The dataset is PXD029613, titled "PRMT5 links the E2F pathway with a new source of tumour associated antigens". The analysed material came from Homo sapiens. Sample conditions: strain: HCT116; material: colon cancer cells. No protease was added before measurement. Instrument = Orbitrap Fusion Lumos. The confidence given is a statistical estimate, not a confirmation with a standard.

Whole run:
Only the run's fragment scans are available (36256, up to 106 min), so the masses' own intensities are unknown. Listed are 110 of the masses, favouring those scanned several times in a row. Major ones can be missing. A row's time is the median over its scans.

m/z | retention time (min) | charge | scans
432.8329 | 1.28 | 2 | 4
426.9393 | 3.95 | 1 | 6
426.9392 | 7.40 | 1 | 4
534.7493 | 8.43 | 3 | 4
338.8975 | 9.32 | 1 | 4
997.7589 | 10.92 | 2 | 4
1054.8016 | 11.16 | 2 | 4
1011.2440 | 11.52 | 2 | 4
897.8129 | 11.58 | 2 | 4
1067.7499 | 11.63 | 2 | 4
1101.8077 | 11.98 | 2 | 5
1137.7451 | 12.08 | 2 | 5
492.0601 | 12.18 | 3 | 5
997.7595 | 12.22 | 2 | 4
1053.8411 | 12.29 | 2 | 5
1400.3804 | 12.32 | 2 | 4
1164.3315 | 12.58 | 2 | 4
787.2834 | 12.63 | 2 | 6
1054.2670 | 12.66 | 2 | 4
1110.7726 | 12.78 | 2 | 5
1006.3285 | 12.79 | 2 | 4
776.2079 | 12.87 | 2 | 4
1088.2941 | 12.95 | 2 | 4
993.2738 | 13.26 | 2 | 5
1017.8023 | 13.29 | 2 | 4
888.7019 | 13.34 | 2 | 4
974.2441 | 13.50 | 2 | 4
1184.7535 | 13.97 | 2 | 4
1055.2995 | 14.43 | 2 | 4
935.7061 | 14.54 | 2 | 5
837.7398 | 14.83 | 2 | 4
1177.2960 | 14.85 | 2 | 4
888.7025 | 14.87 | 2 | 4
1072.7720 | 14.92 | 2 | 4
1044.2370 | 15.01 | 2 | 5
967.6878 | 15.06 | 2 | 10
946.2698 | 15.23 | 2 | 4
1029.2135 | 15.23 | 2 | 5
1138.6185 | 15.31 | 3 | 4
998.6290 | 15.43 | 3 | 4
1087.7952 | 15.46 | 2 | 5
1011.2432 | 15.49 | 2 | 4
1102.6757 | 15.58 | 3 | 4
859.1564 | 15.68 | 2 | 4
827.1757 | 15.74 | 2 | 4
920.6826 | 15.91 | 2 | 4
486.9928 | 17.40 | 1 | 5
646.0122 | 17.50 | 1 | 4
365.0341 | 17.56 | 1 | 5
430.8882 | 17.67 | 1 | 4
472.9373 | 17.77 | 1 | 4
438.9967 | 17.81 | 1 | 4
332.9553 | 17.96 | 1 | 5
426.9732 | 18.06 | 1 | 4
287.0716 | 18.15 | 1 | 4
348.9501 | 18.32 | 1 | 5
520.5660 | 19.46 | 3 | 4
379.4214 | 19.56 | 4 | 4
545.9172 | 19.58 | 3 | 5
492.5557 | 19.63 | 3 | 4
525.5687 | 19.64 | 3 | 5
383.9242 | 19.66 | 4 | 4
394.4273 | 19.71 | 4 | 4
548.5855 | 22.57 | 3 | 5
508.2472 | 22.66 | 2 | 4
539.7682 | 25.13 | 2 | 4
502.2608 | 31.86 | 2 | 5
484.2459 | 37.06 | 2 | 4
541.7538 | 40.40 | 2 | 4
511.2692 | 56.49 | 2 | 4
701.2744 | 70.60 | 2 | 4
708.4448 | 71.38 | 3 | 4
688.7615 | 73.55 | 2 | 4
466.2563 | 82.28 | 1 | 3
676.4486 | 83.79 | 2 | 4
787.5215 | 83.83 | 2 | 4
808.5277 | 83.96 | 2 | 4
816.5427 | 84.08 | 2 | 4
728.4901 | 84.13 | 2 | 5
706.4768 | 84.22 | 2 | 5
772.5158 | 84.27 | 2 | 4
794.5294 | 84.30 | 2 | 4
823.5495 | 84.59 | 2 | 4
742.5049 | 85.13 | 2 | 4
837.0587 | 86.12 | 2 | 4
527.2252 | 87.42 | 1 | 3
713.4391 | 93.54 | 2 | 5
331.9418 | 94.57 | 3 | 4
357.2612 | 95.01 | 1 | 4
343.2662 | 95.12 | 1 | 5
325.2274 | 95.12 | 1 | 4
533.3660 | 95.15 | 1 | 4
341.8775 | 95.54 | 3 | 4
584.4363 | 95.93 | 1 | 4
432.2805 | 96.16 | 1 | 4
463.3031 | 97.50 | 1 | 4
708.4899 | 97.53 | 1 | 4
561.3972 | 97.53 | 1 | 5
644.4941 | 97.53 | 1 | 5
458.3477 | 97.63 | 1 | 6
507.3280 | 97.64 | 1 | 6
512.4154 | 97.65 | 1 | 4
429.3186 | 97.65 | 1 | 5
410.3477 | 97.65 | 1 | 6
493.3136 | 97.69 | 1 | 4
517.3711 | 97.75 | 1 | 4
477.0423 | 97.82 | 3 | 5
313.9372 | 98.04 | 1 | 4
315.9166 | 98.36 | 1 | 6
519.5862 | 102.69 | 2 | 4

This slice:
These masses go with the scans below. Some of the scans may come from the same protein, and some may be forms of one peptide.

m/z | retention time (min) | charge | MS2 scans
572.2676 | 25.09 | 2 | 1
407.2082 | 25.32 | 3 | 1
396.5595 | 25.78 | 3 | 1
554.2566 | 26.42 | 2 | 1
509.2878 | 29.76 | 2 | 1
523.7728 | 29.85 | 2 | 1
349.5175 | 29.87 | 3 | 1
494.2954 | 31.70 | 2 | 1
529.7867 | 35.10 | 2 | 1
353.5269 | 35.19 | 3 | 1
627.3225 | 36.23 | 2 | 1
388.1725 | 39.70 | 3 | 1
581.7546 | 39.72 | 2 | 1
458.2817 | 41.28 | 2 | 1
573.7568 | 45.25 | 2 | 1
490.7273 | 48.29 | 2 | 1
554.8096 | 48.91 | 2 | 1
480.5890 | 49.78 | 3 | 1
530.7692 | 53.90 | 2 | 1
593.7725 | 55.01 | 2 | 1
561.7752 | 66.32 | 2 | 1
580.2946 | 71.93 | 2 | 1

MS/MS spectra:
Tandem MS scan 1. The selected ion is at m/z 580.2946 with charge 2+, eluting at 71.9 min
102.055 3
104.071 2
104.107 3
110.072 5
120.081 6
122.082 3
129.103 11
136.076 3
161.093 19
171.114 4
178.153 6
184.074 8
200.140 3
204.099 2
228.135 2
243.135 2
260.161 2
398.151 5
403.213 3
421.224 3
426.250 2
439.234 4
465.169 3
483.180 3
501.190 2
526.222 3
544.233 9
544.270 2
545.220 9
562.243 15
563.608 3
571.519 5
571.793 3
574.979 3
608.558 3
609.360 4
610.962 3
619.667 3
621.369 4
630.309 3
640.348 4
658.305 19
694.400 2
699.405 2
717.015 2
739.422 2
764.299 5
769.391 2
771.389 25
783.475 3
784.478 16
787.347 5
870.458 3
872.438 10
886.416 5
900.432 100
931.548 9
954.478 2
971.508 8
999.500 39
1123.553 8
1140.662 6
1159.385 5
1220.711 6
Peptide candidates:
#1 MEHFLLEVAA (very high, 99%)
From: Midasin (MDN1, Q9NU22)
Fragment matches:
102.055 3 Imm-E
104.071 2 n/a
104.107 3 n/a
110.072 5 Imm-H
120.081 6 Imm-F
122.082 3 n/a
129.103 11 n/a
136.076 3 n/a
161.093 19 y2
171.114 4 int. VA
178.153 6 n/a
184.074 8 n/a
200.140 3 n/a
204.099 2 n/a
228.135 2 n/a
243.135 2 int. LE
260.161 2 y3
398.151 5 b3
403.213 3 n/a
421.224 3 n/a
426.250 2 n/a
439.234 4 n/a
465.169 3 n/a
483.180 3 n/a
501.190 2 n/a
526.222 3 n/a
544.233 9 n/a
544.270 2 n/a
545.220 9 b4
562.243 15 n/a
563.608 3 n/a
571.519 5 n/a
571.793 3 n/a
574.979 3 n/a
608.558 3 n/a
609.360 4 n/a
610.962 3 n/a
619.667 3 n/a
621.369 4 n/a
630.309 3 a5
640.348 4 n/a
658.305 19 b5
694.400 2 n/a
699.405 2 n/a
717.015 2 n/a
739.422 2 n/a
764.299 5 n/a
769.391 2 n/a
771.389 25 b6
783.475 3 n/a
784.478 16 n/a
787.347 5 n/a
870.458 3 n/a
872.438 10 a7
886.416 5 n/a
900.432 100 b7
931.548 9 n/a
954.478 2 n/a
971.508 8 a8
999.500 39 b8
1123.553 8 n/a
1140.662 6 n/a
1159.385 5 n/a
1220.711 6 n/a

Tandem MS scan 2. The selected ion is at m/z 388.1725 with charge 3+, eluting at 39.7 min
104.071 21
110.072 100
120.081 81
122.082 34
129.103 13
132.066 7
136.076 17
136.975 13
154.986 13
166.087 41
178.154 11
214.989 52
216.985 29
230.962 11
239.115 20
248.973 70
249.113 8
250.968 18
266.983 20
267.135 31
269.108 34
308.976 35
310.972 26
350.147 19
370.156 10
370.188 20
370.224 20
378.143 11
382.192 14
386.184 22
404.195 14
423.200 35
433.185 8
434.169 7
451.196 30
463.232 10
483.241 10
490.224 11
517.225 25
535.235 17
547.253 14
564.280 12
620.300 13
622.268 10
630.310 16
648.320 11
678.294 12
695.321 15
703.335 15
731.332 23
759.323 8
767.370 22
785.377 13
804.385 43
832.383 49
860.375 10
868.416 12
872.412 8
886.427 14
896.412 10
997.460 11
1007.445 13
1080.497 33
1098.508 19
Peptide candidates:
#1 M(+15.99)ETHIMHTF (very high, 99%)
From: Riboflavin kinase (RFK, Q969G6)
Fragment matches:
104.071 21 n/a
110.072 100 Imm-H
120.081 81 Imm-F
122.082 34 n/a
129.103 13 n/a
132.066 7 n/a
136.076 17 n/a
136.975 13 n/a
154.986 13 n/a
166.087 41 y1
178.154 11 n/a
214.989 52 n/a
216.985 29 n/a
230.962 11 n/a
239.115 20 n/a
248.973 70 n/a
249.113 8 n/a
250.968 18 n/a
266.983 20 n/a
267.135 31 y2
269.108 34 n/a
308.976 35 n/a
310.972 26 n/a
350.147 19 n/a
370.156 10 int. MHT
370.188 20 n/a
370.224 20 n/a
378.143 11 n/a
382.192 14 int. HIM
386.184 22 y3-H2O
404.195 14 y3
423.200 35 n/a
433.185 8 n/a
434.169 7 n/a
451.196 30 b4-CH4SO
463.232 10 n/a
483.241 10 int. THIM
490.224 11 n/a
517.225 25 y4-H2O
535.235 17 y4
547.253 14 n/a
564.280 12 b5-CH4SO
620.300 13 n/a
622.268 10 n/a
630.310 16 y5-H2O
648.320 11 y5
678.294 12 n/a
695.321 15 b6-CH4SO
703.335 15 n/a
731.332 23 n/a
759.323 8 b6
767.370 22 y6-H2O
785.377 13 y6
804.385 43 n/a
832.383 49 b7-CH4SO
860.375 10 n/a
868.416 12 y7-H2O
872.412 8 n/a
886.427 14 y7
896.412 10 n/a
997.460 11 y8-H2O
1007.445 13 n/a
1080.497 33 n/a
1098.508 19 n/a

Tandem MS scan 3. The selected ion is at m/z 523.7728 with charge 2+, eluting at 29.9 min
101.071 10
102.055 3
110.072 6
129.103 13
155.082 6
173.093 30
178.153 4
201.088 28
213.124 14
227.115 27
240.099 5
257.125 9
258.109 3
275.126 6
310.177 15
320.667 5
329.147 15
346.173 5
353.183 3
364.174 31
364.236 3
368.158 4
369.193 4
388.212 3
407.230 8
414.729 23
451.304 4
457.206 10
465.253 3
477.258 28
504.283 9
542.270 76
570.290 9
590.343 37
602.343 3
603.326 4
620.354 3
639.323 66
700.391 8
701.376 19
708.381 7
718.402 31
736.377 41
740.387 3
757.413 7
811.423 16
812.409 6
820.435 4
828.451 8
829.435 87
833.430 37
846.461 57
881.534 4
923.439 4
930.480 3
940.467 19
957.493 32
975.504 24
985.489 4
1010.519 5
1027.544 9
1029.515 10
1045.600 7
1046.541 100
Peptide candidates:
#1 AEQQLLHHA (very high, 99%)
From: Oxysterol-binding protein-related protein 1 (OSBPL1A, Q9BXW6)
Fragment matches:
101.071 10 Imm-Q
102.055 3 Imm-E
110.072 6 Imm-H
129.103 13 n/a
155.082 6 n/a
173.093 30 a2
178.153 4 n/a
201.088 28 b2
213.124 14 n/a
227.115 27 y2
240.099 5 int. EQ-H2O
257.125 9 int. QQ
258.109 3 int. EQ
275.126 6 int. HH
310.177 15 n/a
320.667 5 n/a
329.147 15 b3
346.173 5 n/a
353.183 3 n/a
364.174 31 y3
364.236 3 int. LLH
368.158 4 n/a
369.193 4 n/a
388.212 3 int. LHH
407.230 8 n/a
414.729 23 n/a
451.304 4 n/a
457.206 10 b4
465.253 3 n/a
477.258 28 y4
504.283 9 n/a
542.270 76 n/a
570.290 9 b5
590.343 37 y5
602.343 3 n/a
603.326 4 n/a
620.354 3 n/a
639.323 66 n/a
700.391 8 n/a
701.376 19 y6-NH3
708.381 7 n/a
718.402 31 y6
736.377 41 n/a
740.387 3 n/a
757.413 7 n/a
811.423 16 n/a
812.409 6 n/a
820.435 4 b7
828.451 8 n/a
829.435 87 y7-NH3
833.430 37 n/a
846.461 57 y7
881.534 4 n/a
923.439 4 n/a
930.480 3 n/a
940.467 19 b8-NH3
957.493 32 b8
975.504 24 y8
985.489 4 n/a
1010.519 5 n/a
1027.544 9 n/a
1029.515 10 n/a
1045.600 7 n/a
1046.541 100 p

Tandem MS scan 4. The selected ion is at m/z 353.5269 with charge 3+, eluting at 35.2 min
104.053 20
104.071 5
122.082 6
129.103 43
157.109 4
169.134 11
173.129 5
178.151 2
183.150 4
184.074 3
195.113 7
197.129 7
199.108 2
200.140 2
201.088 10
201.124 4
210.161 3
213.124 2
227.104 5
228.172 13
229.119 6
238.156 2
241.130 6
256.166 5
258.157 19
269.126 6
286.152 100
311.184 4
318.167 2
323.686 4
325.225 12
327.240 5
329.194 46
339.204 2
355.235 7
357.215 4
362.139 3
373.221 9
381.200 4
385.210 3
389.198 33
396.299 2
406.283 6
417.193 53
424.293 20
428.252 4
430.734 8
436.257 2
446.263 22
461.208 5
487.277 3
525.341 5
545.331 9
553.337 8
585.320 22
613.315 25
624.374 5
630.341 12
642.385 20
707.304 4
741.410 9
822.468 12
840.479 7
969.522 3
Peptide candidates:
#1 REMPVKVEA (very high, 99%)
From: Importin-7 (IPO7, O95373)
Fragment matches:
104.053 20 Imm-M
104.071 5 n/a
122.082 6 n/a
129.103 43 n/a
157.109 4 n/a
169.134 11 int. PV-CO
173.129 5 n/a
178.151 2 n/a
183.150 4 n/a
184.074 3 n/a
195.113 7 n/a
197.129 7 int. PV
199.108 2 n/a
200.140 2 n/a
201.088 10 y2-H2O
201.124 4 int. VE-CO
210.161 3 n/a
213.124 2 n/a
227.104 5 n/a
228.172 13 int. VK
229.119 6 int. VE
238.156 2 n/a
241.130 6 n/a
256.166 5 n/a
258.157 19 a2
269.126 6 b2-NH3
286.152 100 b2
311.184 4 n/a
318.167 2 y3
323.686 4 n/a
325.225 12 int. PVK
327.240 5 int. VKV
329.194 46 n/a
339.204 2 int. KVE-H2O
355.235 7 n/a
357.215 4 int. KVE
362.139 3 n/a
373.221 9 n/a
381.200 4 n/a
385.210 3 n/a
389.198 33 a3
396.299 2 n/a
406.283 6 n/a
417.193 53 b3
424.293 20 int. PVKV
428.252 4 y4-H2O
430.734 8 n/a
436.257 2 n/a
446.263 22 y4
461.208 5 n/a
487.277 3 n/a
525.341 5 n/a
545.331 9 y5
553.337 8 int. PVKVE
585.320 22 a5
613.315 25 b5
624.374 5 y6-H2O
630.341 12 n/a
642.385 20 y6
707.304 4 n/a
741.410 9 b6
822.468 12 b7-H2O
840.479 7 b7
969.522 3 b8

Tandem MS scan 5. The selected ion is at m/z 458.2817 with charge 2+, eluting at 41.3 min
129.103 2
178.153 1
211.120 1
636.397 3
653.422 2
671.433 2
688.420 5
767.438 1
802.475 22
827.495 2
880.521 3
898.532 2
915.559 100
Peptide candidates:
#1 ARGVIRML (high, 90%)
From: Glycerol-3-phosphate acyltransferase 1, mitochondrial (GPAM, Q9HCL2)
Fragment matches:
129.103 2 n/a
178.153 1 n/a
211.120 1 b2-NH3
636.397 3 b6-NH3
653.422 2 b6
671.433 2 n/a
688.420 5 y6
767.438 1 b7-NH3
802.475 22 n/a
827.495 2 y7-NH3
880.521 3 n/a
898.532 2 n/a
915.559 100 p

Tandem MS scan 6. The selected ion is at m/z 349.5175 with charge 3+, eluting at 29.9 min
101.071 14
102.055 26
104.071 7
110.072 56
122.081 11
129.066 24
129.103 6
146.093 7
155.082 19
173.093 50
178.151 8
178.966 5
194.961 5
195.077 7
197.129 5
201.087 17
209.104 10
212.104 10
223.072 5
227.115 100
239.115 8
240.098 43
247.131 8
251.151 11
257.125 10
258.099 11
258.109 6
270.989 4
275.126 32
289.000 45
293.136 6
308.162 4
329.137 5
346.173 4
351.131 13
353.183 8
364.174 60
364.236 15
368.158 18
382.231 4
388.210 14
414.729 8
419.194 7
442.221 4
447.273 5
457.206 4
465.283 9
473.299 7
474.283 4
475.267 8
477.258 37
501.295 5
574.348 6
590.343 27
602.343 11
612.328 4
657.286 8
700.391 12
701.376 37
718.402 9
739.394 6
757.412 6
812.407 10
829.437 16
The same neutral mass as scan 3, at another charge and at about the same time. The peaks in common include that scan's b2, b4, y2, y3, y4, y5 and y6.
Peptide candidates:
#1 AEQQLLHHA (very high, 99%)
From: Oxysterol-binding protein-related protein 1 (OSBPL1A, Q9BXW6)
Fragment matches:
101.071 14 Imm-Q
102.055 26 Imm-E
104.071 7 n/a
110.072 56 Imm-H
122.081 11 n/a
129.066 24 n/a
129.103 6 n/a
146.093 7 n/a
155.082 19 n/a
173.093 50 a2
178.151 8 n/a
178.966 5 n/a
194.961 5 n/a
195.077 7 n/a
197.129 5 n/a
201.087 17 b2
209.104 10 y2-H2O
212.104 10 n/a
223.072 5 n/a
227.115 100 y2
239.115 8 n/a
240.098 43 int. EQ-H2O
247.131 8 int. HH-CO
251.151 11 int. LH
257.125 10 int. QQ
258.099 11 n/a
258.109 6 int. EQ
270.989 4 n/a
275.126 32 int. HH
289.000 45 n/a
293.136 6 n/a
308.162 4 n/a
329.137 5 n/a
346.173 4 n/a
351.131 13 n/a
353.183 8 n/a
364.174 60 y3
364.236 15 int. LLH
368.158 18 n/a
382.231 4 n/a
388.210 14 int. LHH
414.729 8 n/a
419.194 7 n/a
442.221 4 n/a
447.273 5 n/a
457.206 4 b4
465.283 9 n/a
473.299 7 n/a
474.283 4 n/a
475.267 8 n/a
477.258 37 y4
501.295 5 int. LLHH
574.348 6 n/a
590.343 27 y5
602.343 11 n/a
612.328 4 n/a
657.286 8 n/a
700.391 12 n/a
701.376 37 y6-NH3
718.402 9 y6
739.394 6 n/a
757.412 6 n/a
812.407 10 n/a
829.437 16 y7-NH3

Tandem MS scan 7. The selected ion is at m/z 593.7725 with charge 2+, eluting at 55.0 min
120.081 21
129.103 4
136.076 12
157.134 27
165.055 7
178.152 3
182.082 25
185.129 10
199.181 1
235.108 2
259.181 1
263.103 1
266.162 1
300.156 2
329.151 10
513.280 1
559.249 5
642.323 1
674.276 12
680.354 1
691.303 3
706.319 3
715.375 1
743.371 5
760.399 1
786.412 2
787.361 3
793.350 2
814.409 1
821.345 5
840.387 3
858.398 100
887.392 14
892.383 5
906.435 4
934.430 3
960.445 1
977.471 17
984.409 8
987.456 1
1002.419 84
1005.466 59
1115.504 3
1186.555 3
Peptide candidates:
#1 ALDGRETDFY (very high, 99%)
From: Serine/threonine-protein kinase MRCK alpha (CDC42BPA, Q5VT25)
Fragment matches:
120.081 21 Imm-F
129.103 4 n/a
136.076 12 Imm-Y
157.134 27 a2
165.055 7 n/a
178.152 3 n/a
182.082 25 y1
185.129 10 b2
199.181 1 n/a
235.108 2 int. DF-CO
259.181 1 n/a
263.103 1 int. DF
266.162 1 n/a
300.156 2 b3
329.151 10 y2
513.280 1 b5
559.249 5 n/a
642.323 1 b6
674.276 12 n/a
680.354 1 n/a
691.303 3 n/a
706.319 3 n/a
715.375 1 a7
743.371 5 b7
760.399 1 n/a
786.412 2 n/a
787.361 3 n/a
793.350 2 n/a
814.409 1 n/a
821.345 5 n/a
840.387 3 b8-H2O
858.398 100 b8
887.392 14 y7
892.383 5 n/a
906.435 4 n/a
934.430 3 n/a
960.445 1 n/a
977.471 17 a9
984.409 8 y8-H2O
987.456 1 b9-H2O
1002.419 84 y8
1005.466 59 b9
1115.504 3 y9
1186.555 3 n/a

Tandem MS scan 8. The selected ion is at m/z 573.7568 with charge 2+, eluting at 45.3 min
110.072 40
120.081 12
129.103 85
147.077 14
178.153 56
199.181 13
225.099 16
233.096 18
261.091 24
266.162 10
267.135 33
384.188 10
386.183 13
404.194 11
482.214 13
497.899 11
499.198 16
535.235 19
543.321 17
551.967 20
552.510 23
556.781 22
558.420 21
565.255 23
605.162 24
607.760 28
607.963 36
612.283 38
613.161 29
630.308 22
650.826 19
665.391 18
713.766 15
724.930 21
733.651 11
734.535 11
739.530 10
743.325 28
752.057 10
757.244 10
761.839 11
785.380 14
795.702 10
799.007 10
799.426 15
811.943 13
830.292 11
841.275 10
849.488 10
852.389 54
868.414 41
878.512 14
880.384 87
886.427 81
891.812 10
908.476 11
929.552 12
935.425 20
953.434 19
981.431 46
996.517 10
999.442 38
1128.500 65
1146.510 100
Relative to scan 2, the neutral mass is about 16.00 Da lighter. Shared peaks include that scan's y2, y3, y4, y6 and y7. Shifted by that mass: scan 2's b6 to 743.325.
Peptide candidates:
#1 METHIMHTF (very high, 99%)
From: Riboflavin kinase (RFK, Q969G6)
Fragment matches:
110.072 40 Imm-H
120.081 12 Imm-F
129.103 85 n/a
147.077 14 n/a
178.153 56 n/a
199.181 13 n/a
225.099 16 n/a
233.096 18 a2
261.091 24 b2
266.162 10 n/a
267.135 33 y2
384.188 10 y6-H2O(2+)
386.183 13 y3-H2O
404.194 11 y3
482.214 13 b8-H2O(2+)
497.899 11 n/a
499.198 16 b4
535.235 19 y4
543.321 17 n/a
551.967 20 n/a
552.510 23 n/a
556.781 22 n/a
558.420 21 n/a
565.255 23 n/a
605.162 24 n/a
607.760 28 n/a
607.963 36 n/a
612.283 38 b5
613.161 29 n/a
630.308 22 y5-H2O
650.826 19 n/a
665.391 18 n/a
713.766 15 n/a
724.930 21 n/a
733.651 11 n/a
734.535 11 n/a
739.530 10 n/a
743.325 28 b6
752.057 10 n/a
757.244 10 n/a
761.839 11 n/a
785.380 14 y6
795.702 10 n/a
799.007 10 n/a
799.426 15 n/a
811.943 13 n/a
830.292 11 n/a
841.275 10 n/a
849.488 10 n/a
852.389 54 a7
868.414 41 y7-H2O
878.512 14 n/a
880.384 87 b7
886.427 81 y7
891.812 10 n/a
908.476 11 n/a
929.552 12 n/a
935.425 20 n/a
953.434 19 a8
981.431 46 b8
996.517 10 n/a
999.442 38 n/a
1128.500 65 n/a
1146.510 100 p

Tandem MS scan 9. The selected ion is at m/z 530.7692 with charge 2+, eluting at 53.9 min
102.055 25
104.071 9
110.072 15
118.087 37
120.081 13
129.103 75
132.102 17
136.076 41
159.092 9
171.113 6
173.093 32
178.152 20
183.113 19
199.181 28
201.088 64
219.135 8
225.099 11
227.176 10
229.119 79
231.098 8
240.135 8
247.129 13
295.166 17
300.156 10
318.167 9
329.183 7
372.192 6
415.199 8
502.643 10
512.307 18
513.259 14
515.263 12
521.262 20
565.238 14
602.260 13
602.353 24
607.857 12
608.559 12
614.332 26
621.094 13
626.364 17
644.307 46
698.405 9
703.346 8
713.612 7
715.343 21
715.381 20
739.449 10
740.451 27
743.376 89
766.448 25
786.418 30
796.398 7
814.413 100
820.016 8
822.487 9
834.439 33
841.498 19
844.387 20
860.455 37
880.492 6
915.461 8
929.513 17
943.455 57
Peptide candidates:
#1 AEKWEVAEV (very high, 99%)
From: Nuclear pore complex protein Nup205 (NUP205, Q92621)
Fragment matches:
102.055 25 Imm-E
104.071 9 n/a
110.072 15 n/a
118.087 37 y1
120.081 13 n/a
129.103 75 n/a
132.102 17 n/a
136.076 41 n/a
159.092 9 Imm-W
171.113 6 int. VA
173.093 32 a2
178.152 20 n/a
183.113 19 n/a
199.181 28 n/a
201.088 64 b2
219.135 8 n/a
225.099 11 n/a
227.176 10 n/a
229.119 79 y2-H2O
231.098 8 n/a
240.135 8 n/a
247.129 13 y2
295.166 17 n/a
300.156 10 y3-H2O
318.167 9 y3
329.183 7 b3
372.192 6 b6(2+)
415.199 8 int. WEV
502.643 10 n/a
512.307 18 n/a
513.259 14 n/a
515.263 12 b4
521.262 20 n/a
565.238 14 n/a
602.260 13 n/a
602.353 24 n/a
607.857 12 n/a
608.559 12 n/a
614.332 26 n/a
621.094 13 n/a
626.364 17 n/a
644.307 46 b5
698.405 9 n/a
703.346 8 n/a
713.612 7 n/a
715.343 21 n/a
715.381 20 a6
739.449 10 n/a
740.451 27 n/a
743.376 89 b6
766.448 25 n/a
786.418 30 a7
796.398 7 b7-H2O
814.413 100 b7
820.016 8 n/a
822.487 9 n/a
834.439 33 n/a
841.498 19 n/a
844.387 20 n/a
860.455 37 y7
880.492 6 n/a
915.461 8 a8
929.513 17 n/a
943.455 57 b8

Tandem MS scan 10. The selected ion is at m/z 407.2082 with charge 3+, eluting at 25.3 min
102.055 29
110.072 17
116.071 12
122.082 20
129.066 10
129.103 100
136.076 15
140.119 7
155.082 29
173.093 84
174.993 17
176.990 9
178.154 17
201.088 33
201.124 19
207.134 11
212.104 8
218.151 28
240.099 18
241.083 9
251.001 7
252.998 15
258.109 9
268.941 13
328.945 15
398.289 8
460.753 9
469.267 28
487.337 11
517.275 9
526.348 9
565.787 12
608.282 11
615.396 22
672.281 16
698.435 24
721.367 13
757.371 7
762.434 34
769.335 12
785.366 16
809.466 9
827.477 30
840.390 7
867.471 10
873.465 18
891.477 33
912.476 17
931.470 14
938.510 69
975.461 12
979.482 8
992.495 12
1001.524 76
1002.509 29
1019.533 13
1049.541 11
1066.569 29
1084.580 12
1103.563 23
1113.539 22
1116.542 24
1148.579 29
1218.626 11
Peptide candidates:
#1 AEQEM(+15.99)QRIKA (very high, 99%)
From: Merlin (NF2, P35240)
Fragment matches:
102.055 29 Imm-E
110.072 17 n/a
116.071 12 n/a
122.082 20 n/a
129.066 10 n/a
129.103 100 n/a
136.076 15 n/a
140.119 7 n/a
155.082 29 n/a
173.093 84 a2
174.993 17 n/a
176.990 9 n/a
178.154 17 n/a
201.088 33 b2
201.124 19 y2-NH3
207.134 11 n/a
212.104 8 n/a
218.151 28 y2
240.099 18 n/a
241.083 9 n/a
251.001 7 n/a
252.998 15 n/a
258.109 9 n/a
268.941 13 n/a
328.945 15 n/a
398.289 8 int. RIK
460.753 9 n/a
469.267 28 n/a
487.337 11 y4
517.275 9 n/a
526.348 9 int. QRIK
565.787 12 b9(2+)
608.282 11 n/a
615.396 22 y5
672.281 16 n/a
698.435 24 y6-CH4SO
721.367 13 n/a
757.371 7 n/a
762.434 34 y6
769.335 12 n/a
785.366 16 n/a
809.466 9 n/a
827.477 30 y7-CH4SO
840.390 7 n/a
867.471 10 n/a
873.465 18 y7-H2O
891.477 33 y7
912.476 17 n/a
931.470 14 n/a
938.510 69 n/a
975.461 12 n/a
979.482 8 n/a
992.495 12 n/a
1001.524 76 y8-H2O
1002.509 29 y8-NH3
1019.533 13 y8
1049.541 11 n/a
1066.569 29 b9-CH4SO
1084.580 12 y9-CH4SO
1103.563 23 n/a
1113.539 22 b9-NH3
1116.542 24 n/a
1148.579 29 y9
1218.626 11 n/a

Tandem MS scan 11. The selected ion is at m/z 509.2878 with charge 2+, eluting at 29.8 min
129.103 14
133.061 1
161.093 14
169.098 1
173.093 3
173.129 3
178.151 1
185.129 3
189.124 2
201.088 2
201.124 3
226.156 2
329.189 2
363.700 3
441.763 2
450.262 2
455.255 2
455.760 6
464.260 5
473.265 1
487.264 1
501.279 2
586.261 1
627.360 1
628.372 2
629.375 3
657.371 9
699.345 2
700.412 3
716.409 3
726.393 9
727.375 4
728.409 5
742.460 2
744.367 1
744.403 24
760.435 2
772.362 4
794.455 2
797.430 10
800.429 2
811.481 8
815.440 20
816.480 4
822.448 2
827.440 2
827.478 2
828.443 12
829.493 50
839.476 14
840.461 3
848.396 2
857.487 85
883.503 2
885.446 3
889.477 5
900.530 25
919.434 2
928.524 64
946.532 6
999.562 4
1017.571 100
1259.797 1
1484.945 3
Peptide candidates:
#1 KERSGVSLAA (very high, 99%)
From: Histone H1.2 (H1-2, P16403) (or a close relative)
Fragment matches:
129.103 14 n/a
133.061 1 n/a
161.093 14 y2
169.098 1 n/a
173.093 3 n/a
173.129 3 int. SL-CO
178.151 1 n/a
185.129 3 int. LA
189.124 2 n/a
201.088 2 n/a
201.124 3 int. SL
226.156 2 n/a
329.189 2 b6(2+)
363.700 3 b7-H2O(2+)
441.763 2 n/a
450.262 2 n/a
455.255 2 n/a
455.760 6 b9-H2O(2+)
464.260 5 n/a
473.265 1 n/a
487.264 1 n/a
501.279 2 b4
586.261 1 n/a
627.360 1 n/a
628.372 2 n/a
629.375 3 a6
657.371 9 b6
699.345 2 n/a
700.412 3 n/a
716.409 3 a7
726.393 9 b7-H2O
727.375 4 b7-NH3
728.409 5 n/a
742.460 2 n/a
744.367 1 n/a
744.403 24 b7
760.435 2 y8
772.362 4 n/a
794.455 2 n/a
797.430 10 n/a
800.429 2 n/a
811.481 8 n/a
815.440 20 n/a
816.480 4 n/a
822.448 2 n/a
827.440 2 n/a
827.478 2 n/a
828.443 12 n/a
829.493 50 a8
839.476 14 b8-H2O
840.461 3 b8-NH3
848.396 2 n/a
857.487 85 b8
883.503 2 n/a
885.446 3 n/a
889.477 5 y9
900.530 25 a9
919.434 2 n/a
928.524 64 b9
946.532 6 n/a
999.562 4 n/a
1017.571 100 p
1259.797 1 n/a
1484.945 3 n/a

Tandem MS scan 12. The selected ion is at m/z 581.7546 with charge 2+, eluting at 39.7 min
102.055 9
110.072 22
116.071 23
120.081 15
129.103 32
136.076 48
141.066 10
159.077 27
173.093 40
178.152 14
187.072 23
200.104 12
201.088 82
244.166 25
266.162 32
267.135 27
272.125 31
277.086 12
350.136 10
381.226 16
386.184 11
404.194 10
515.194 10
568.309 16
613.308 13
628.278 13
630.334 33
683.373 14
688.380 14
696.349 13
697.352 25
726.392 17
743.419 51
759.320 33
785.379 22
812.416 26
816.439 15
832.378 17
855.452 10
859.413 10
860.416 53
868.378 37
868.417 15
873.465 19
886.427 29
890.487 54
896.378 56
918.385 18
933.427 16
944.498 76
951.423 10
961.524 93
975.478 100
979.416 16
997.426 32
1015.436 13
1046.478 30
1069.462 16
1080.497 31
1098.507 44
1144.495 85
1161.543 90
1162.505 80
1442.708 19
The same neutral mass as scan 2, in a different charge state and at about the same time. The peaks in common include that scan's b6, y2, y3, y6 and y7.
Peptide candidates:
#1 M(+15.99)ETHIMHTF (very high, 99%)
From: Riboflavin kinase (RFK, Q969G6)
Fragment matches:
102.055 9 Imm-E
110.072 22 Imm-H
116.071 23 n/a
120.081 15 Imm-F
129.103 32 n/a
136.076 48 n/a
141.066 10 n/a
159.077 27 n/a
173.093 40 n/a
178.152 14 n/a
187.072 23 n/a
200.104 12 n/a
201.088 82 n/a
244.166 25 n/a
266.162 32 n/a
267.135 27 y2
272.125 31 n/a
277.086 12 b2
350.136 10 a3
381.226 16 n/a
386.184 11 y3-H2O
404.194 10 y3
515.194 10 b4
568.309 16 n/a
613.308 13 n/a
628.278 13 b5
630.334 33 n/a
683.373 14 n/a
688.380 14 n/a
696.349 13 n/a
697.352 25 n/a
726.392 17 n/a
743.419 51 n/a
759.320 33 b6
785.379 22 y6
812.416 26 n/a
816.439 15 n/a
832.378 17 b7-CH4SO
855.452 10 n/a
859.413 10 n/a
860.416 53 n/a
868.378 37 a7
868.417 15 y7-H2O
873.465 19 n/a
886.427 29 y7
890.487 54 n/a
896.378 56 b7
918.385 18 n/a
933.427 16 b8-CH4SO
944.498 76 n/a
951.423 10 n/a
961.524 93 n/a
975.478 100 n/a
979.416 16 b8-H2O
997.426 32 b8
1015.436 13 n/a
1046.478 30 n/a
1069.462 16 n/a
1080.497 31 n/a
1098.507 44 n/a
1144.495 85 n/a
1161.543 90 n/a
1162.505 80 p
1442.708 19 n/a
Looks chimeric with: AEAFLRQQQA (2+, m/z 581.30): b2 201.088, b3 272.125, y5 630.334, b6 688.380, y6 743.419, b7 816.439, y7 890.487, b8 944.498, y8 961.524

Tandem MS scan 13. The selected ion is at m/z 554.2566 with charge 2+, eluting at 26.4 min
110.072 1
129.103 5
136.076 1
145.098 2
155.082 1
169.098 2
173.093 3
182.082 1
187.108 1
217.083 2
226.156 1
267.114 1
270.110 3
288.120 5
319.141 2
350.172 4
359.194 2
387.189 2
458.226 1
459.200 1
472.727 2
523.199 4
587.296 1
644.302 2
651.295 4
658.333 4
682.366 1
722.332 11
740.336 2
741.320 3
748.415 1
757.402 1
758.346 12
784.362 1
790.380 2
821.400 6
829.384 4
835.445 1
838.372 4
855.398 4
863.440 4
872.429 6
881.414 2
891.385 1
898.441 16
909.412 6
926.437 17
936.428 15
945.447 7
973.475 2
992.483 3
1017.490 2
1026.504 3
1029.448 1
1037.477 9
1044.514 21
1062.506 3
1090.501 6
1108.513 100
Peptide candidates:
#1 DEDRKNPAY (very high, 99%)
From: Protein CASC3 (CASC3, O15234)
Fragment matches:
110.072 1 n/a
129.103 5 n/a
136.076 1 Imm-Y
145.098 2 n/a
155.082 1 n/a
169.098 2 n/a
173.093 3 n/a
182.082 1 y1
187.108 1 n/a
217.083 2 a2
226.156 1 n/a
267.114 1 n/a
270.110 3 n/a
288.120 5 n/a
319.141 2 n/a
350.172 4 y3
359.194 2 n/a
387.189 2 n/a
458.226 1 n/a
459.200 1 n/a
472.727 2 n/a
523.199 4 n/a
587.296 1 n/a
644.302 2 b5
651.295 4 n/a
658.333 4 n/a
682.366 1 n/a
722.332 11 n/a
740.336 2 b6-H2O
741.320 3 b6-NH3
748.415 1 y6
757.402 1 n/a
758.346 12 b6
784.362 1 n/a
790.380 2 n/a
821.400 6 n/a
829.384 4 n/a
835.445 1 n/a
838.372 4 b7-NH3
855.398 4 b7
863.440 4 y7
872.429 6 n/a
881.414 2 n/a
891.385 1 n/a
898.441 16 a8
909.412 6 b8-NH3
926.437 17 b8
936.428 15 n/a
945.447 7 n/a
973.475 2 n/a
992.483 3 y8
1017.490 2 n/a
1026.504 3 n/a
1029.448 1 n/a
1037.477 9 n/a
1044.514 21 n/a
1062.506 3 n/a
1090.501 6 n/a
1108.513 100 n/a

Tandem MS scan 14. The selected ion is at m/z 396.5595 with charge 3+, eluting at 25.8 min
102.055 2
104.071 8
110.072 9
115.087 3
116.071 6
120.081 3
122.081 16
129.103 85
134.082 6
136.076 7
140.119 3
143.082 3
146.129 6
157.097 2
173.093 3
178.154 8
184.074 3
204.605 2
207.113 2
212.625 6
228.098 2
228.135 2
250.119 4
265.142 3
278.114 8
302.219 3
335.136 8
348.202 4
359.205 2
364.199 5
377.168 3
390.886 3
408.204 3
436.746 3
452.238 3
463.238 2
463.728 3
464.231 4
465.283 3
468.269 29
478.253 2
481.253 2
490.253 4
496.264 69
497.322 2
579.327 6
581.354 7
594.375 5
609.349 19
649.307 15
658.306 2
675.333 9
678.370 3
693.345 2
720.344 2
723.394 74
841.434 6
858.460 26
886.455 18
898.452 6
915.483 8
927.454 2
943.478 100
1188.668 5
Peptide candidates:
#1 TRTHINYGVK-(-0.98) (very high, 99%)
From: Trifunctional enzyme subunit alpha, mitochondrial (HADHA, P40939)
Fragment matches:
102.055 2 n/a
104.071 8 n/a
110.072 9 Imm-H
115.087 3 n/a
116.071 6 n/a
120.081 3 n/a
122.081 16 n/a
129.103 85 y1-NH3
134.082 6 n/a
136.076 7 Imm-Y
140.119 3 n/a
143.082 3 n/a
146.129 6 y1
157.097 2 int. GV
173.093 3 n/a
178.154 8 n/a
184.074 3 n/a
204.605 2 n/a
207.113 2 n/a
212.625 6 n/a
228.098 2 n/a
228.135 2 int. IN
250.119 4 int. NY-CO
265.142 3 n/a
278.114 8 int. NY
302.219 3 y3
335.136 8 int. NYG
348.202 4 n/a
359.205 2 b3
364.199 5 n/a
377.168 3 n/a
390.886 3 p-NH3(3+)
408.204 3 n/a
436.746 3 n/a
452.238 3 n/a
463.238 2 b8-H2O(2+)
463.728 3 b8-NH3(2+)
464.231 4 n/a
465.283 3 y4
468.269 29 a4
478.253 2 b4-H2O
481.253 2 n/a
490.253 4 n/a
496.264 69 b4
497.322 2 n/a
579.327 6 y5
581.354 7 a5
594.375 5 n/a
609.349 19 b5
649.307 15 n/a
658.306 2 n/a
675.333 9 n/a
678.370 3 n/a
693.345 2 n/a
720.344 2 n/a
723.394 74 b6
841.434 6 n/a
858.460 26 a7
886.455 18 b7
898.452 6 n/a
915.483 8 a8
927.454 2 n/a
943.478 100 b8
1188.668 5 n/a

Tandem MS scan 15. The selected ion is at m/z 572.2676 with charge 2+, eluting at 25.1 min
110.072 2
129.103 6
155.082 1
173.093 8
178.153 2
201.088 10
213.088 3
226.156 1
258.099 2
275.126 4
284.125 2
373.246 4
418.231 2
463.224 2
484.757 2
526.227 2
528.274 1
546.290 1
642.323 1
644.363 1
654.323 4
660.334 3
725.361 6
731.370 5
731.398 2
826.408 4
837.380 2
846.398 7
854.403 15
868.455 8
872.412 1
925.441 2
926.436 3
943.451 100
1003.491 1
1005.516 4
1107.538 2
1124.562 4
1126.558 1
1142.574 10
Peptide candidates:
#1 AEPDANQKAEA (very high, 99%)
From: Msx2-interacting protein (SPEN, Q96T58)
Fragment matches:
110.072 2 n/a
129.103 6 n/a
155.082 1 n/a
173.093 8 a2
178.153 2 n/a
201.088 10 b2
213.088 3 int. PD
226.156 1 n/a
258.099 2 n/a
275.126 4 n/a
284.125 2 int. PDA
373.246 4 n/a
418.231 2 y4
463.224 2 b9(2+)
484.757 2 n/a
526.227 2 int. PDANQ
528.274 1 y5-H2O
546.290 1 y5
642.323 1 y6-H2O
644.363 1 n/a
654.323 4 int. PDANQK
660.334 3 y6
725.361 6 n/a
731.370 5 y7
731.398 2 n/a
826.408 4 a8
837.380 2 b8-NH3
846.398 7 y8
854.403 15 b8
868.455 8 n/a
872.412 1 n/a
925.441 2 b9
926.436 3 n/a
943.451 100 y9
1003.491 1 n/a
1005.516 4 n/a
1107.538 2 n/a
1124.562 4 n/a
1126.558 1 n/a
1142.574 10 n/a

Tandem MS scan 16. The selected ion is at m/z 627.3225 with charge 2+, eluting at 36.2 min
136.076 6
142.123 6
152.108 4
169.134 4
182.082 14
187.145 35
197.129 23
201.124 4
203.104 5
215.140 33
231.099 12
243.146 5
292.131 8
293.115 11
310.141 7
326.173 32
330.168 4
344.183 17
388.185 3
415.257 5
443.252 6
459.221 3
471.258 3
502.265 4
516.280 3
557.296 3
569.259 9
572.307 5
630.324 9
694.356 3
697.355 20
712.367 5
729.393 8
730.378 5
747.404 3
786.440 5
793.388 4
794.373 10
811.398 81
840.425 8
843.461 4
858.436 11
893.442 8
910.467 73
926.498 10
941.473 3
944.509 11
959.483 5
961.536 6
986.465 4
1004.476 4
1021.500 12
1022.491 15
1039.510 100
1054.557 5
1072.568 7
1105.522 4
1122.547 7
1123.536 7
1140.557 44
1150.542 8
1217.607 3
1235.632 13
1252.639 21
Peptide candidates:
#1 LTEVNKTGTQY (very high, 99%)
From: Serpin B6 (SERPINB6, P35237)
Fragment matches:
136.076 6 Imm-Y
142.123 6 n/a
152.108 4 n/a
169.134 4 n/a
182.082 14 y1
187.145 35 a2
197.129 23 b2-H2O
201.124 4 n/a
203.104 5 int. TE-CO
215.140 33 b2
231.099 12 int. TE
243.146 5 int. NK
292.131 8 y2-H2O
293.115 11 y2-NH3
310.141 7 y2
326.173 32 b3-H2O
330.168 4 int. TEV
344.183 17 b3
388.185 3 int. TGTQ
415.257 5 a4
443.252 6 b4
459.221 3 n/a
471.258 3 int. EVNK
502.265 4 n/a
516.280 3 n/a
557.296 3 b5
569.259 9 y5
572.307 5 n/a
630.324 9 n/a
694.356 3 n/a
697.355 20 y6
712.367 5 n/a
729.393 8 n/a
730.378 5 n/a
747.404 3 n/a
786.440 5 b7
793.388 4 y7-H2O
794.373 10 y7-NH3
811.398 81 y7
840.425 8 n/a
843.461 4 b8
858.436 11 n/a
893.442 8 y8-NH3
910.467 73 y8
926.498 10 b9-H2O
941.473 3 n/a
944.509 11 b9
959.483 5 n/a
961.536 6 n/a
986.465 4 n/a
1004.476 4 n/a
1021.500 12 y9-H2O
1022.491 15 y9-NH3
1039.510 100 y9
1054.557 5 b10-H2O
1072.568 7 b10
1105.522 4 n/a
1122.547 7 y10-H2O
1123.536 7 y10-NH3
1140.557 44 y10
1150.542 8 n/a
1217.607 3 n/a
1235.632 13 n/a
1252.639 21 n/a

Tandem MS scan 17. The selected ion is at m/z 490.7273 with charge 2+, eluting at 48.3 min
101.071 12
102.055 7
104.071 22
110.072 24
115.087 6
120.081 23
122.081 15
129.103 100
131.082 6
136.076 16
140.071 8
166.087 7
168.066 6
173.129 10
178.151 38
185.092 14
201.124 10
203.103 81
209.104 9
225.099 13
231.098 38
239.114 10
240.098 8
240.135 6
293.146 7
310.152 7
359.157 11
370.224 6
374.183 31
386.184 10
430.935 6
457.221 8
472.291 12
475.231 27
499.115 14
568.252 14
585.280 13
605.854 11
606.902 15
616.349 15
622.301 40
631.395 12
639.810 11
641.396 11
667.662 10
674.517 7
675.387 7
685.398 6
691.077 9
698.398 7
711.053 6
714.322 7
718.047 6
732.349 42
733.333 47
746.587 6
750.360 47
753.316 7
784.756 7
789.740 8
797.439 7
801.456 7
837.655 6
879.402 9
Peptide candidates:
#1 TEQFTHAF (very high, 99%)
From: E3 ubiquitin-protein ligase ZNF598 (ZNF598, Q86UK7)
Fragment matches:
101.071 12 Imm-Q
102.055 7 Imm-E
104.071 22 n/a
110.072 24 Imm-H
115.087 6 n/a
120.081 23 Imm-F
122.081 15 n/a
129.103 100 n/a
131.082 6 n/a
136.076 16 n/a
140.071 8 n/a
166.087 7 y1
168.066 6 n/a
173.129 10 n/a
178.151 38 n/a
185.092 14 n/a
201.124 10 n/a
203.103 81 a2
209.104 9 int. HA
225.099 13 n/a
231.098 38 b2
239.114 10 int. TH
240.098 8 n/a
240.135 6 n/a
293.146 7 n/a
310.152 7 int. THA
359.157 11 b3
370.224 6 n/a
374.183 31 y3
386.184 10 int. FTH
430.935 6 n/a
457.221 8 y4-H2O
472.291 12 n/a
475.231 27 y4
499.115 14 n/a
568.252 14 n/a
585.280 13 n/a
605.854 11 n/a
606.902 15 n/a
616.349 15 n/a
622.301 40 y5
631.395 12 n/a
639.810 11 n/a
641.396 11 n/a
667.662 10 n/a
674.517 7 n/a
675.387 7 n/a
685.398 6 n/a
691.077 9 n/a
698.398 7 n/a
711.053 6 n/a
714.322 7 n/a
718.047 6 n/a
732.349 42 y6-H2O
733.333 47 y6-NH3
746.587 6 n/a
750.360 47 y6
753.316 7 n/a
784.756 7 n/a
789.740 8 n/a
797.439 7 n/a
801.456 7 n/a
837.655 6 n/a
879.402 9 y7

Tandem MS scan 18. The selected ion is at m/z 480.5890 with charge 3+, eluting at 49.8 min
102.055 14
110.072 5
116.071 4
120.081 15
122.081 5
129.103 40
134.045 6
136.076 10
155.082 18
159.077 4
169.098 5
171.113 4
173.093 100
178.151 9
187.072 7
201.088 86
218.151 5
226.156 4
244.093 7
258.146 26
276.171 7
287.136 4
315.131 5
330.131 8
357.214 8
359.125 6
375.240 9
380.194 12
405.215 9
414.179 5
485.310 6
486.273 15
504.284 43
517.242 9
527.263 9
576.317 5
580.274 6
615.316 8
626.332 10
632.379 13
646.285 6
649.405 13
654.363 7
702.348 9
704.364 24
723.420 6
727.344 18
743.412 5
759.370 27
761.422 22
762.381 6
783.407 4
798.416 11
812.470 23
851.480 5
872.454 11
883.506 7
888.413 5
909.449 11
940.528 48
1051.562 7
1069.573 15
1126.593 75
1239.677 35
Peptide candidates:
#1 AEIGEGAYGKVFKA (very high, 99%)
From: Cyclin-dependent kinase 6 (CDK6, Q00534)
Fragment matches:
102.055 14 Imm-E
110.072 5 n/a
116.071 4 n/a
120.081 15 Imm-F
122.081 5 n/a
129.103 40 n/a
134.045 6 n/a
136.076 10 Imm-Y
155.082 18 n/a
159.077 4 int. GE-CO
169.098 5 n/a
171.113 4 int. IG
173.093 100 a2
178.151 9 n/a
187.072 7 int. GE
201.088 86 b2
218.151 5 y2
226.156 4 n/a
244.093 7 int. GEG
258.146 26 n/a
276.171 7 int. FK
287.136 4 n/a
315.131 5 int. GEGA
330.131 8 n/a
357.214 8 n/a
359.125 6 n/a
375.240 9 int. KVF
380.194 12 n/a
405.215 9 n/a
414.179 5 n/a
485.310 6 n/a
486.273 15 n/a
504.284 43 n/a
517.242 9 n/a
527.263 9 n/a
576.317 5 n/a
580.274 6 n/a
615.316 8 n/a
626.332 10 n/a
632.379 13 y6-NH3
646.285 6 n/a
649.405 13 y6
654.363 7 n/a
702.348 9 n/a
704.364 24 n/a
723.420 6 n/a
727.344 18 n/a
743.412 5 n/a
759.370 27 n/a
761.422 22 n/a
762.381 6 n/a
783.407 4 n/a
798.416 11 n/a
812.470 23 y7
851.480 5 n/a
872.454 11 n/a
883.506 7 y8
888.413 5 n/a
909.449 11 n/a
940.528 48 y9
1051.562 7 y10-H2O
1069.573 15 y10
1126.593 75 y11
1239.677 35 y12
Looks chimeric with: AEEFKVPAA (2+, m/z 481.25): y3 258.146, b3 330.131, y4 357.214, y5 485.310, b6 704.364, y7 761.422, b8 872.454

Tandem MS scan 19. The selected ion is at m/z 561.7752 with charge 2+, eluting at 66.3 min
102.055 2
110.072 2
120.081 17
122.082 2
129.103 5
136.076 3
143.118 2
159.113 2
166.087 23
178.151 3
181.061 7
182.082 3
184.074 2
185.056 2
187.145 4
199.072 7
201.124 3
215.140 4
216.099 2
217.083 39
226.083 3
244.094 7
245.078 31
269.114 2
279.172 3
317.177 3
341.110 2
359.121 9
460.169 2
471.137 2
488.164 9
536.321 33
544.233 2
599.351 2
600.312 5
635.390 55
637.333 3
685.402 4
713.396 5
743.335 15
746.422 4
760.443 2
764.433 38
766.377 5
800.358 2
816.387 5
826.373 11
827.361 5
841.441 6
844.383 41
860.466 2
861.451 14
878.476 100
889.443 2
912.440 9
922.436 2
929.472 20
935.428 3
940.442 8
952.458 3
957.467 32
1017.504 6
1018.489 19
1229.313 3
Peptide candidates:
#1 DENEVRTLF (very high, 99%)
From: Bifunctional purine biosynthesis protein ATIC (ATIC, P31939)
Fragment matches:
102.055 2 Imm-E
110.072 2 n/a
120.081 17 Imm-F
122.082 2 n/a
129.103 5 n/a
136.076 3 n/a
143.118 2 n/a
159.113 2 n/a
166.087 23 y1
178.151 3 n/a
181.061 7 n/a
182.082 3 n/a
184.074 2 n/a
185.056 2 n/a
187.145 4 int. TL-CO
199.072 7 n/a
201.124 3 n/a
215.140 4 int. TL
216.099 2 int. EN-CO
217.083 39 a2
226.083 3 int. EN-H2O
244.094 7 int. EN
245.078 31 b2
269.114 2 n/a
279.172 3 y2
317.177 3 n/a
341.110 2 b3-H2O
359.121 9 b3
460.169 2 a4
471.137 2 b4-NH3
488.164 9 b4
536.321 33 y4
544.233 2 n/a
599.351 2 n/a
600.312 5 n/a
635.390 55 y5
637.333 3 n/a
685.402 4 n/a
713.396 5 n/a
743.335 15 b6
746.422 4 y6-H2O
760.443 2 n/a
764.433 38 y6
766.377 5 n/a
800.358 2 n/a
816.387 5 a7
826.373 11 b7-H2O
827.361 5 b7-NH3
841.441 6 n/a
844.383 41 b7
860.466 2 y7-H2O
861.451 14 y7-NH3
878.476 100 y7
889.443 2 n/a
912.440 9 n/a
922.436 2 n/a
929.472 20 a8
935.428 3 n/a
940.442 8 b8-NH3
952.458 3 n/a
957.467 32 b8
1017.504 6 n/a
1018.489 19 n/a
1229.313 3 n/a

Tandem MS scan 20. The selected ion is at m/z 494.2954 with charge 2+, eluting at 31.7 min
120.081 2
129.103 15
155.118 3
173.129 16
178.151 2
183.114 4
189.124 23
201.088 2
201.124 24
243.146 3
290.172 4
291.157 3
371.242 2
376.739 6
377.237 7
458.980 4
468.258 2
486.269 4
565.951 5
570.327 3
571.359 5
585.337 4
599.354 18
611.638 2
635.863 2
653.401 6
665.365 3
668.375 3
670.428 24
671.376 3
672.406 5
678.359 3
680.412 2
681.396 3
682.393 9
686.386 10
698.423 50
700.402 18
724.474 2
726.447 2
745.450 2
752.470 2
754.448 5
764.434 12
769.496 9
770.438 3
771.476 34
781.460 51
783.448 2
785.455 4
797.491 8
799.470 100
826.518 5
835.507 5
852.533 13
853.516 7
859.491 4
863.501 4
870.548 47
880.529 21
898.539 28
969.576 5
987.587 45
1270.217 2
Peptide candidates:
#1 KNKDIVTVA (very high, 99%)
From: Glia-derived nexin (SERPINE2, P07093)
Fragment matches:
120.081 2 n/a
129.103 15 n/a
155.118 3 n/a
173.129 16 int. VT-CO
178.151 2 n/a
183.114 4 int. VT-H2O
189.124 23 y2
201.088 2 n/a
201.124 24 int. VT
243.146 3 b2
290.172 4 y3
291.157 3 n/a
371.242 2 b3
376.739 6 n/a
377.237 7 n/a
458.980 4 n/a
468.258 2 b4-H2O
486.269 4 b4
565.951 5 n/a
570.327 3 n/a
571.359 5 a5
585.337 4 n/a
599.354 18 b5
611.638 2 n/a
635.863 2 n/a
653.401 6 n/a
665.365 3 n/a
668.375 3 n/a
670.428 24 a6
671.376 3 n/a
672.406 5 n/a
678.359 3 n/a
680.412 2 b6-H2O
681.396 3 b6-NH3
682.393 9 n/a
686.386 10 n/a
698.423 50 b6
700.402 18 n/a
724.474 2 n/a
726.447 2 n/a
745.450 2 y7
752.470 2 n/a
754.448 5 n/a
764.434 12 n/a
769.496 9 n/a
770.438 3 n/a
771.476 34 a7
781.460 51 b7-H2O
783.448 2 n/a
785.455 4 n/a
797.491 8 n/a
799.470 100 b7
826.518 5 n/a
835.507 5 n/a
852.533 13 n/a
853.516 7 n/a
859.491 4 y8
863.501 4 n/a
870.548 47 a8
880.529 21 b8-H2O
898.539 28 b8
969.576 5 n/a
987.587 45 p
1270.217 2 n/a

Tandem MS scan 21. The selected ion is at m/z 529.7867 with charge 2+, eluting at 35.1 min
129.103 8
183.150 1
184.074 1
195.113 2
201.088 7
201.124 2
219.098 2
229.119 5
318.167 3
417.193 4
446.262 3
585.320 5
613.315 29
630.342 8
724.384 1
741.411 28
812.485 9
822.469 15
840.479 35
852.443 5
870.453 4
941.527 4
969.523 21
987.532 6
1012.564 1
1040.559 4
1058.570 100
Same neutral mass as scan 4, in a different charge state and at about the same time. The peaks in common include that scan's b3, b5, b6, b7, b8, y3 and y4.
Peptide candidates:
#1 REMPVKVEA (very high, 99%)
From: Importin-7 (IPO7, O95373)
Fragment matches:
129.103 8 n/a
183.150 1 n/a
184.074 1 n/a
195.113 2 n/a
201.088 7 y2-H2O
201.124 2 int. VE-CO
219.098 2 y2
229.119 5 int. VE
318.167 3 y3
417.193 4 b3
446.262 3 y4
585.320 5 a5
613.315 29 b5
630.342 8 n/a
724.384 1 b6-NH3
741.411 28 b6
812.485 9 a7
822.469 15 b7-H2O
840.479 35 b7
852.443 5 n/a
870.453 4 n/a
941.527 4 a8
969.523 21 b8
987.532 6 n/a
1012.564 1 n/a
1040.559 4 n/a
1058.570 100 p

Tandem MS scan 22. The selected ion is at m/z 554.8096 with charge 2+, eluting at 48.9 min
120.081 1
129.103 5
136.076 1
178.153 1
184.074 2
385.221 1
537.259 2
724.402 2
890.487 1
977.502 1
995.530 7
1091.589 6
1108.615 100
Peptide candidates:
#1 RLDSYVRSL (high, 85%)
From: Trafficking protein particle complex subunit 1 (TRAPPC1, Q9Y5R8)
Fragment matches:
120.081 1 n/a
129.103 5 n/a
136.076 1 Imm-Y
178.153 1 n/a
184.074 2 n/a
385.221 1 b3
537.259 2 n/a
724.402 2 y6
890.487 1 b7
977.502 1 b8
995.530 7 n/a
1091.589 6 n/a
1108.615 100 p

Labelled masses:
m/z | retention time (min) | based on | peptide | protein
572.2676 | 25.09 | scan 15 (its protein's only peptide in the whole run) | AEPDANQKAEA | SPEN (rests on one peptide)
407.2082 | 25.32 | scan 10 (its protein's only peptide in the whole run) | AEQEM(+15.99)QRIKA | NF2 (rests on one peptide)
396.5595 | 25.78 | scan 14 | TRTHINYGVK-(-0.98) | HADHA
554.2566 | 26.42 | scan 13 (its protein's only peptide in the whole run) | DEDRKNPAY | CASC3 (rests on one peptide)
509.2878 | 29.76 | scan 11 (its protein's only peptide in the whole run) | KERSGVSLAA | H1-2 (or a close relative) (rests on one peptide)
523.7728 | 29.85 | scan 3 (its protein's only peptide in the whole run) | AEQQLLHHA | OSBPL1A (rests on one peptide)
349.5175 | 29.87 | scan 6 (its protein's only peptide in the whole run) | AEQQLLHHA | OSBPL1A (rests on one peptide)
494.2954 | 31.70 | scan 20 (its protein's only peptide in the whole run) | KNKDIVTVA | SERPINE2 (rests on one peptide)
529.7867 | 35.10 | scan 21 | REMPVKVEA | IPO7
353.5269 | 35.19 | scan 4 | REMPVKVEA | IPO7
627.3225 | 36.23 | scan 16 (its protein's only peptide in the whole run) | LTEVNKTGTQY | SERPINB6 (rests on one peptide)
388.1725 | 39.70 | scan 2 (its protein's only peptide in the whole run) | M(+15.99)ETHIMHTF | RFK (rests on one peptide)
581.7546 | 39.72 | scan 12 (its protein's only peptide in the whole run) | M(+15.99)ETHIMHTF | RFK (rests on one peptide)
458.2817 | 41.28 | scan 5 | ARGVIRML | GPAM
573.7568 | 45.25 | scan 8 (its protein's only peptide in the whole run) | METHIMHTF | RFK (rests on one peptide)
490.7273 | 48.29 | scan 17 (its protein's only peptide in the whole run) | TEQFTHAF | ZNF598 (rests on one peptide)
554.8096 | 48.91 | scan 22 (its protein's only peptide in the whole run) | RLDSYVRSL | TRAPPC1 (rests on one peptide)
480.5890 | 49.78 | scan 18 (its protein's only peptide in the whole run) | AEIGEGAYGKVFKA | CDK6 (rests on one peptide)
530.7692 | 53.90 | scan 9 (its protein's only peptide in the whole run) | AEKWEVAEV | NUP205 (rests on one peptide)
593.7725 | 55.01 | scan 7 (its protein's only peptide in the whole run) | ALDGRETDFY | CDC42BPA (rests on one peptide)
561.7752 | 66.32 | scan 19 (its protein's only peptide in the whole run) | DENEVRTLF | ATIC (rests on one peptide)
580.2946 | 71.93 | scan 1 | MEHFLLEVAA | MDN1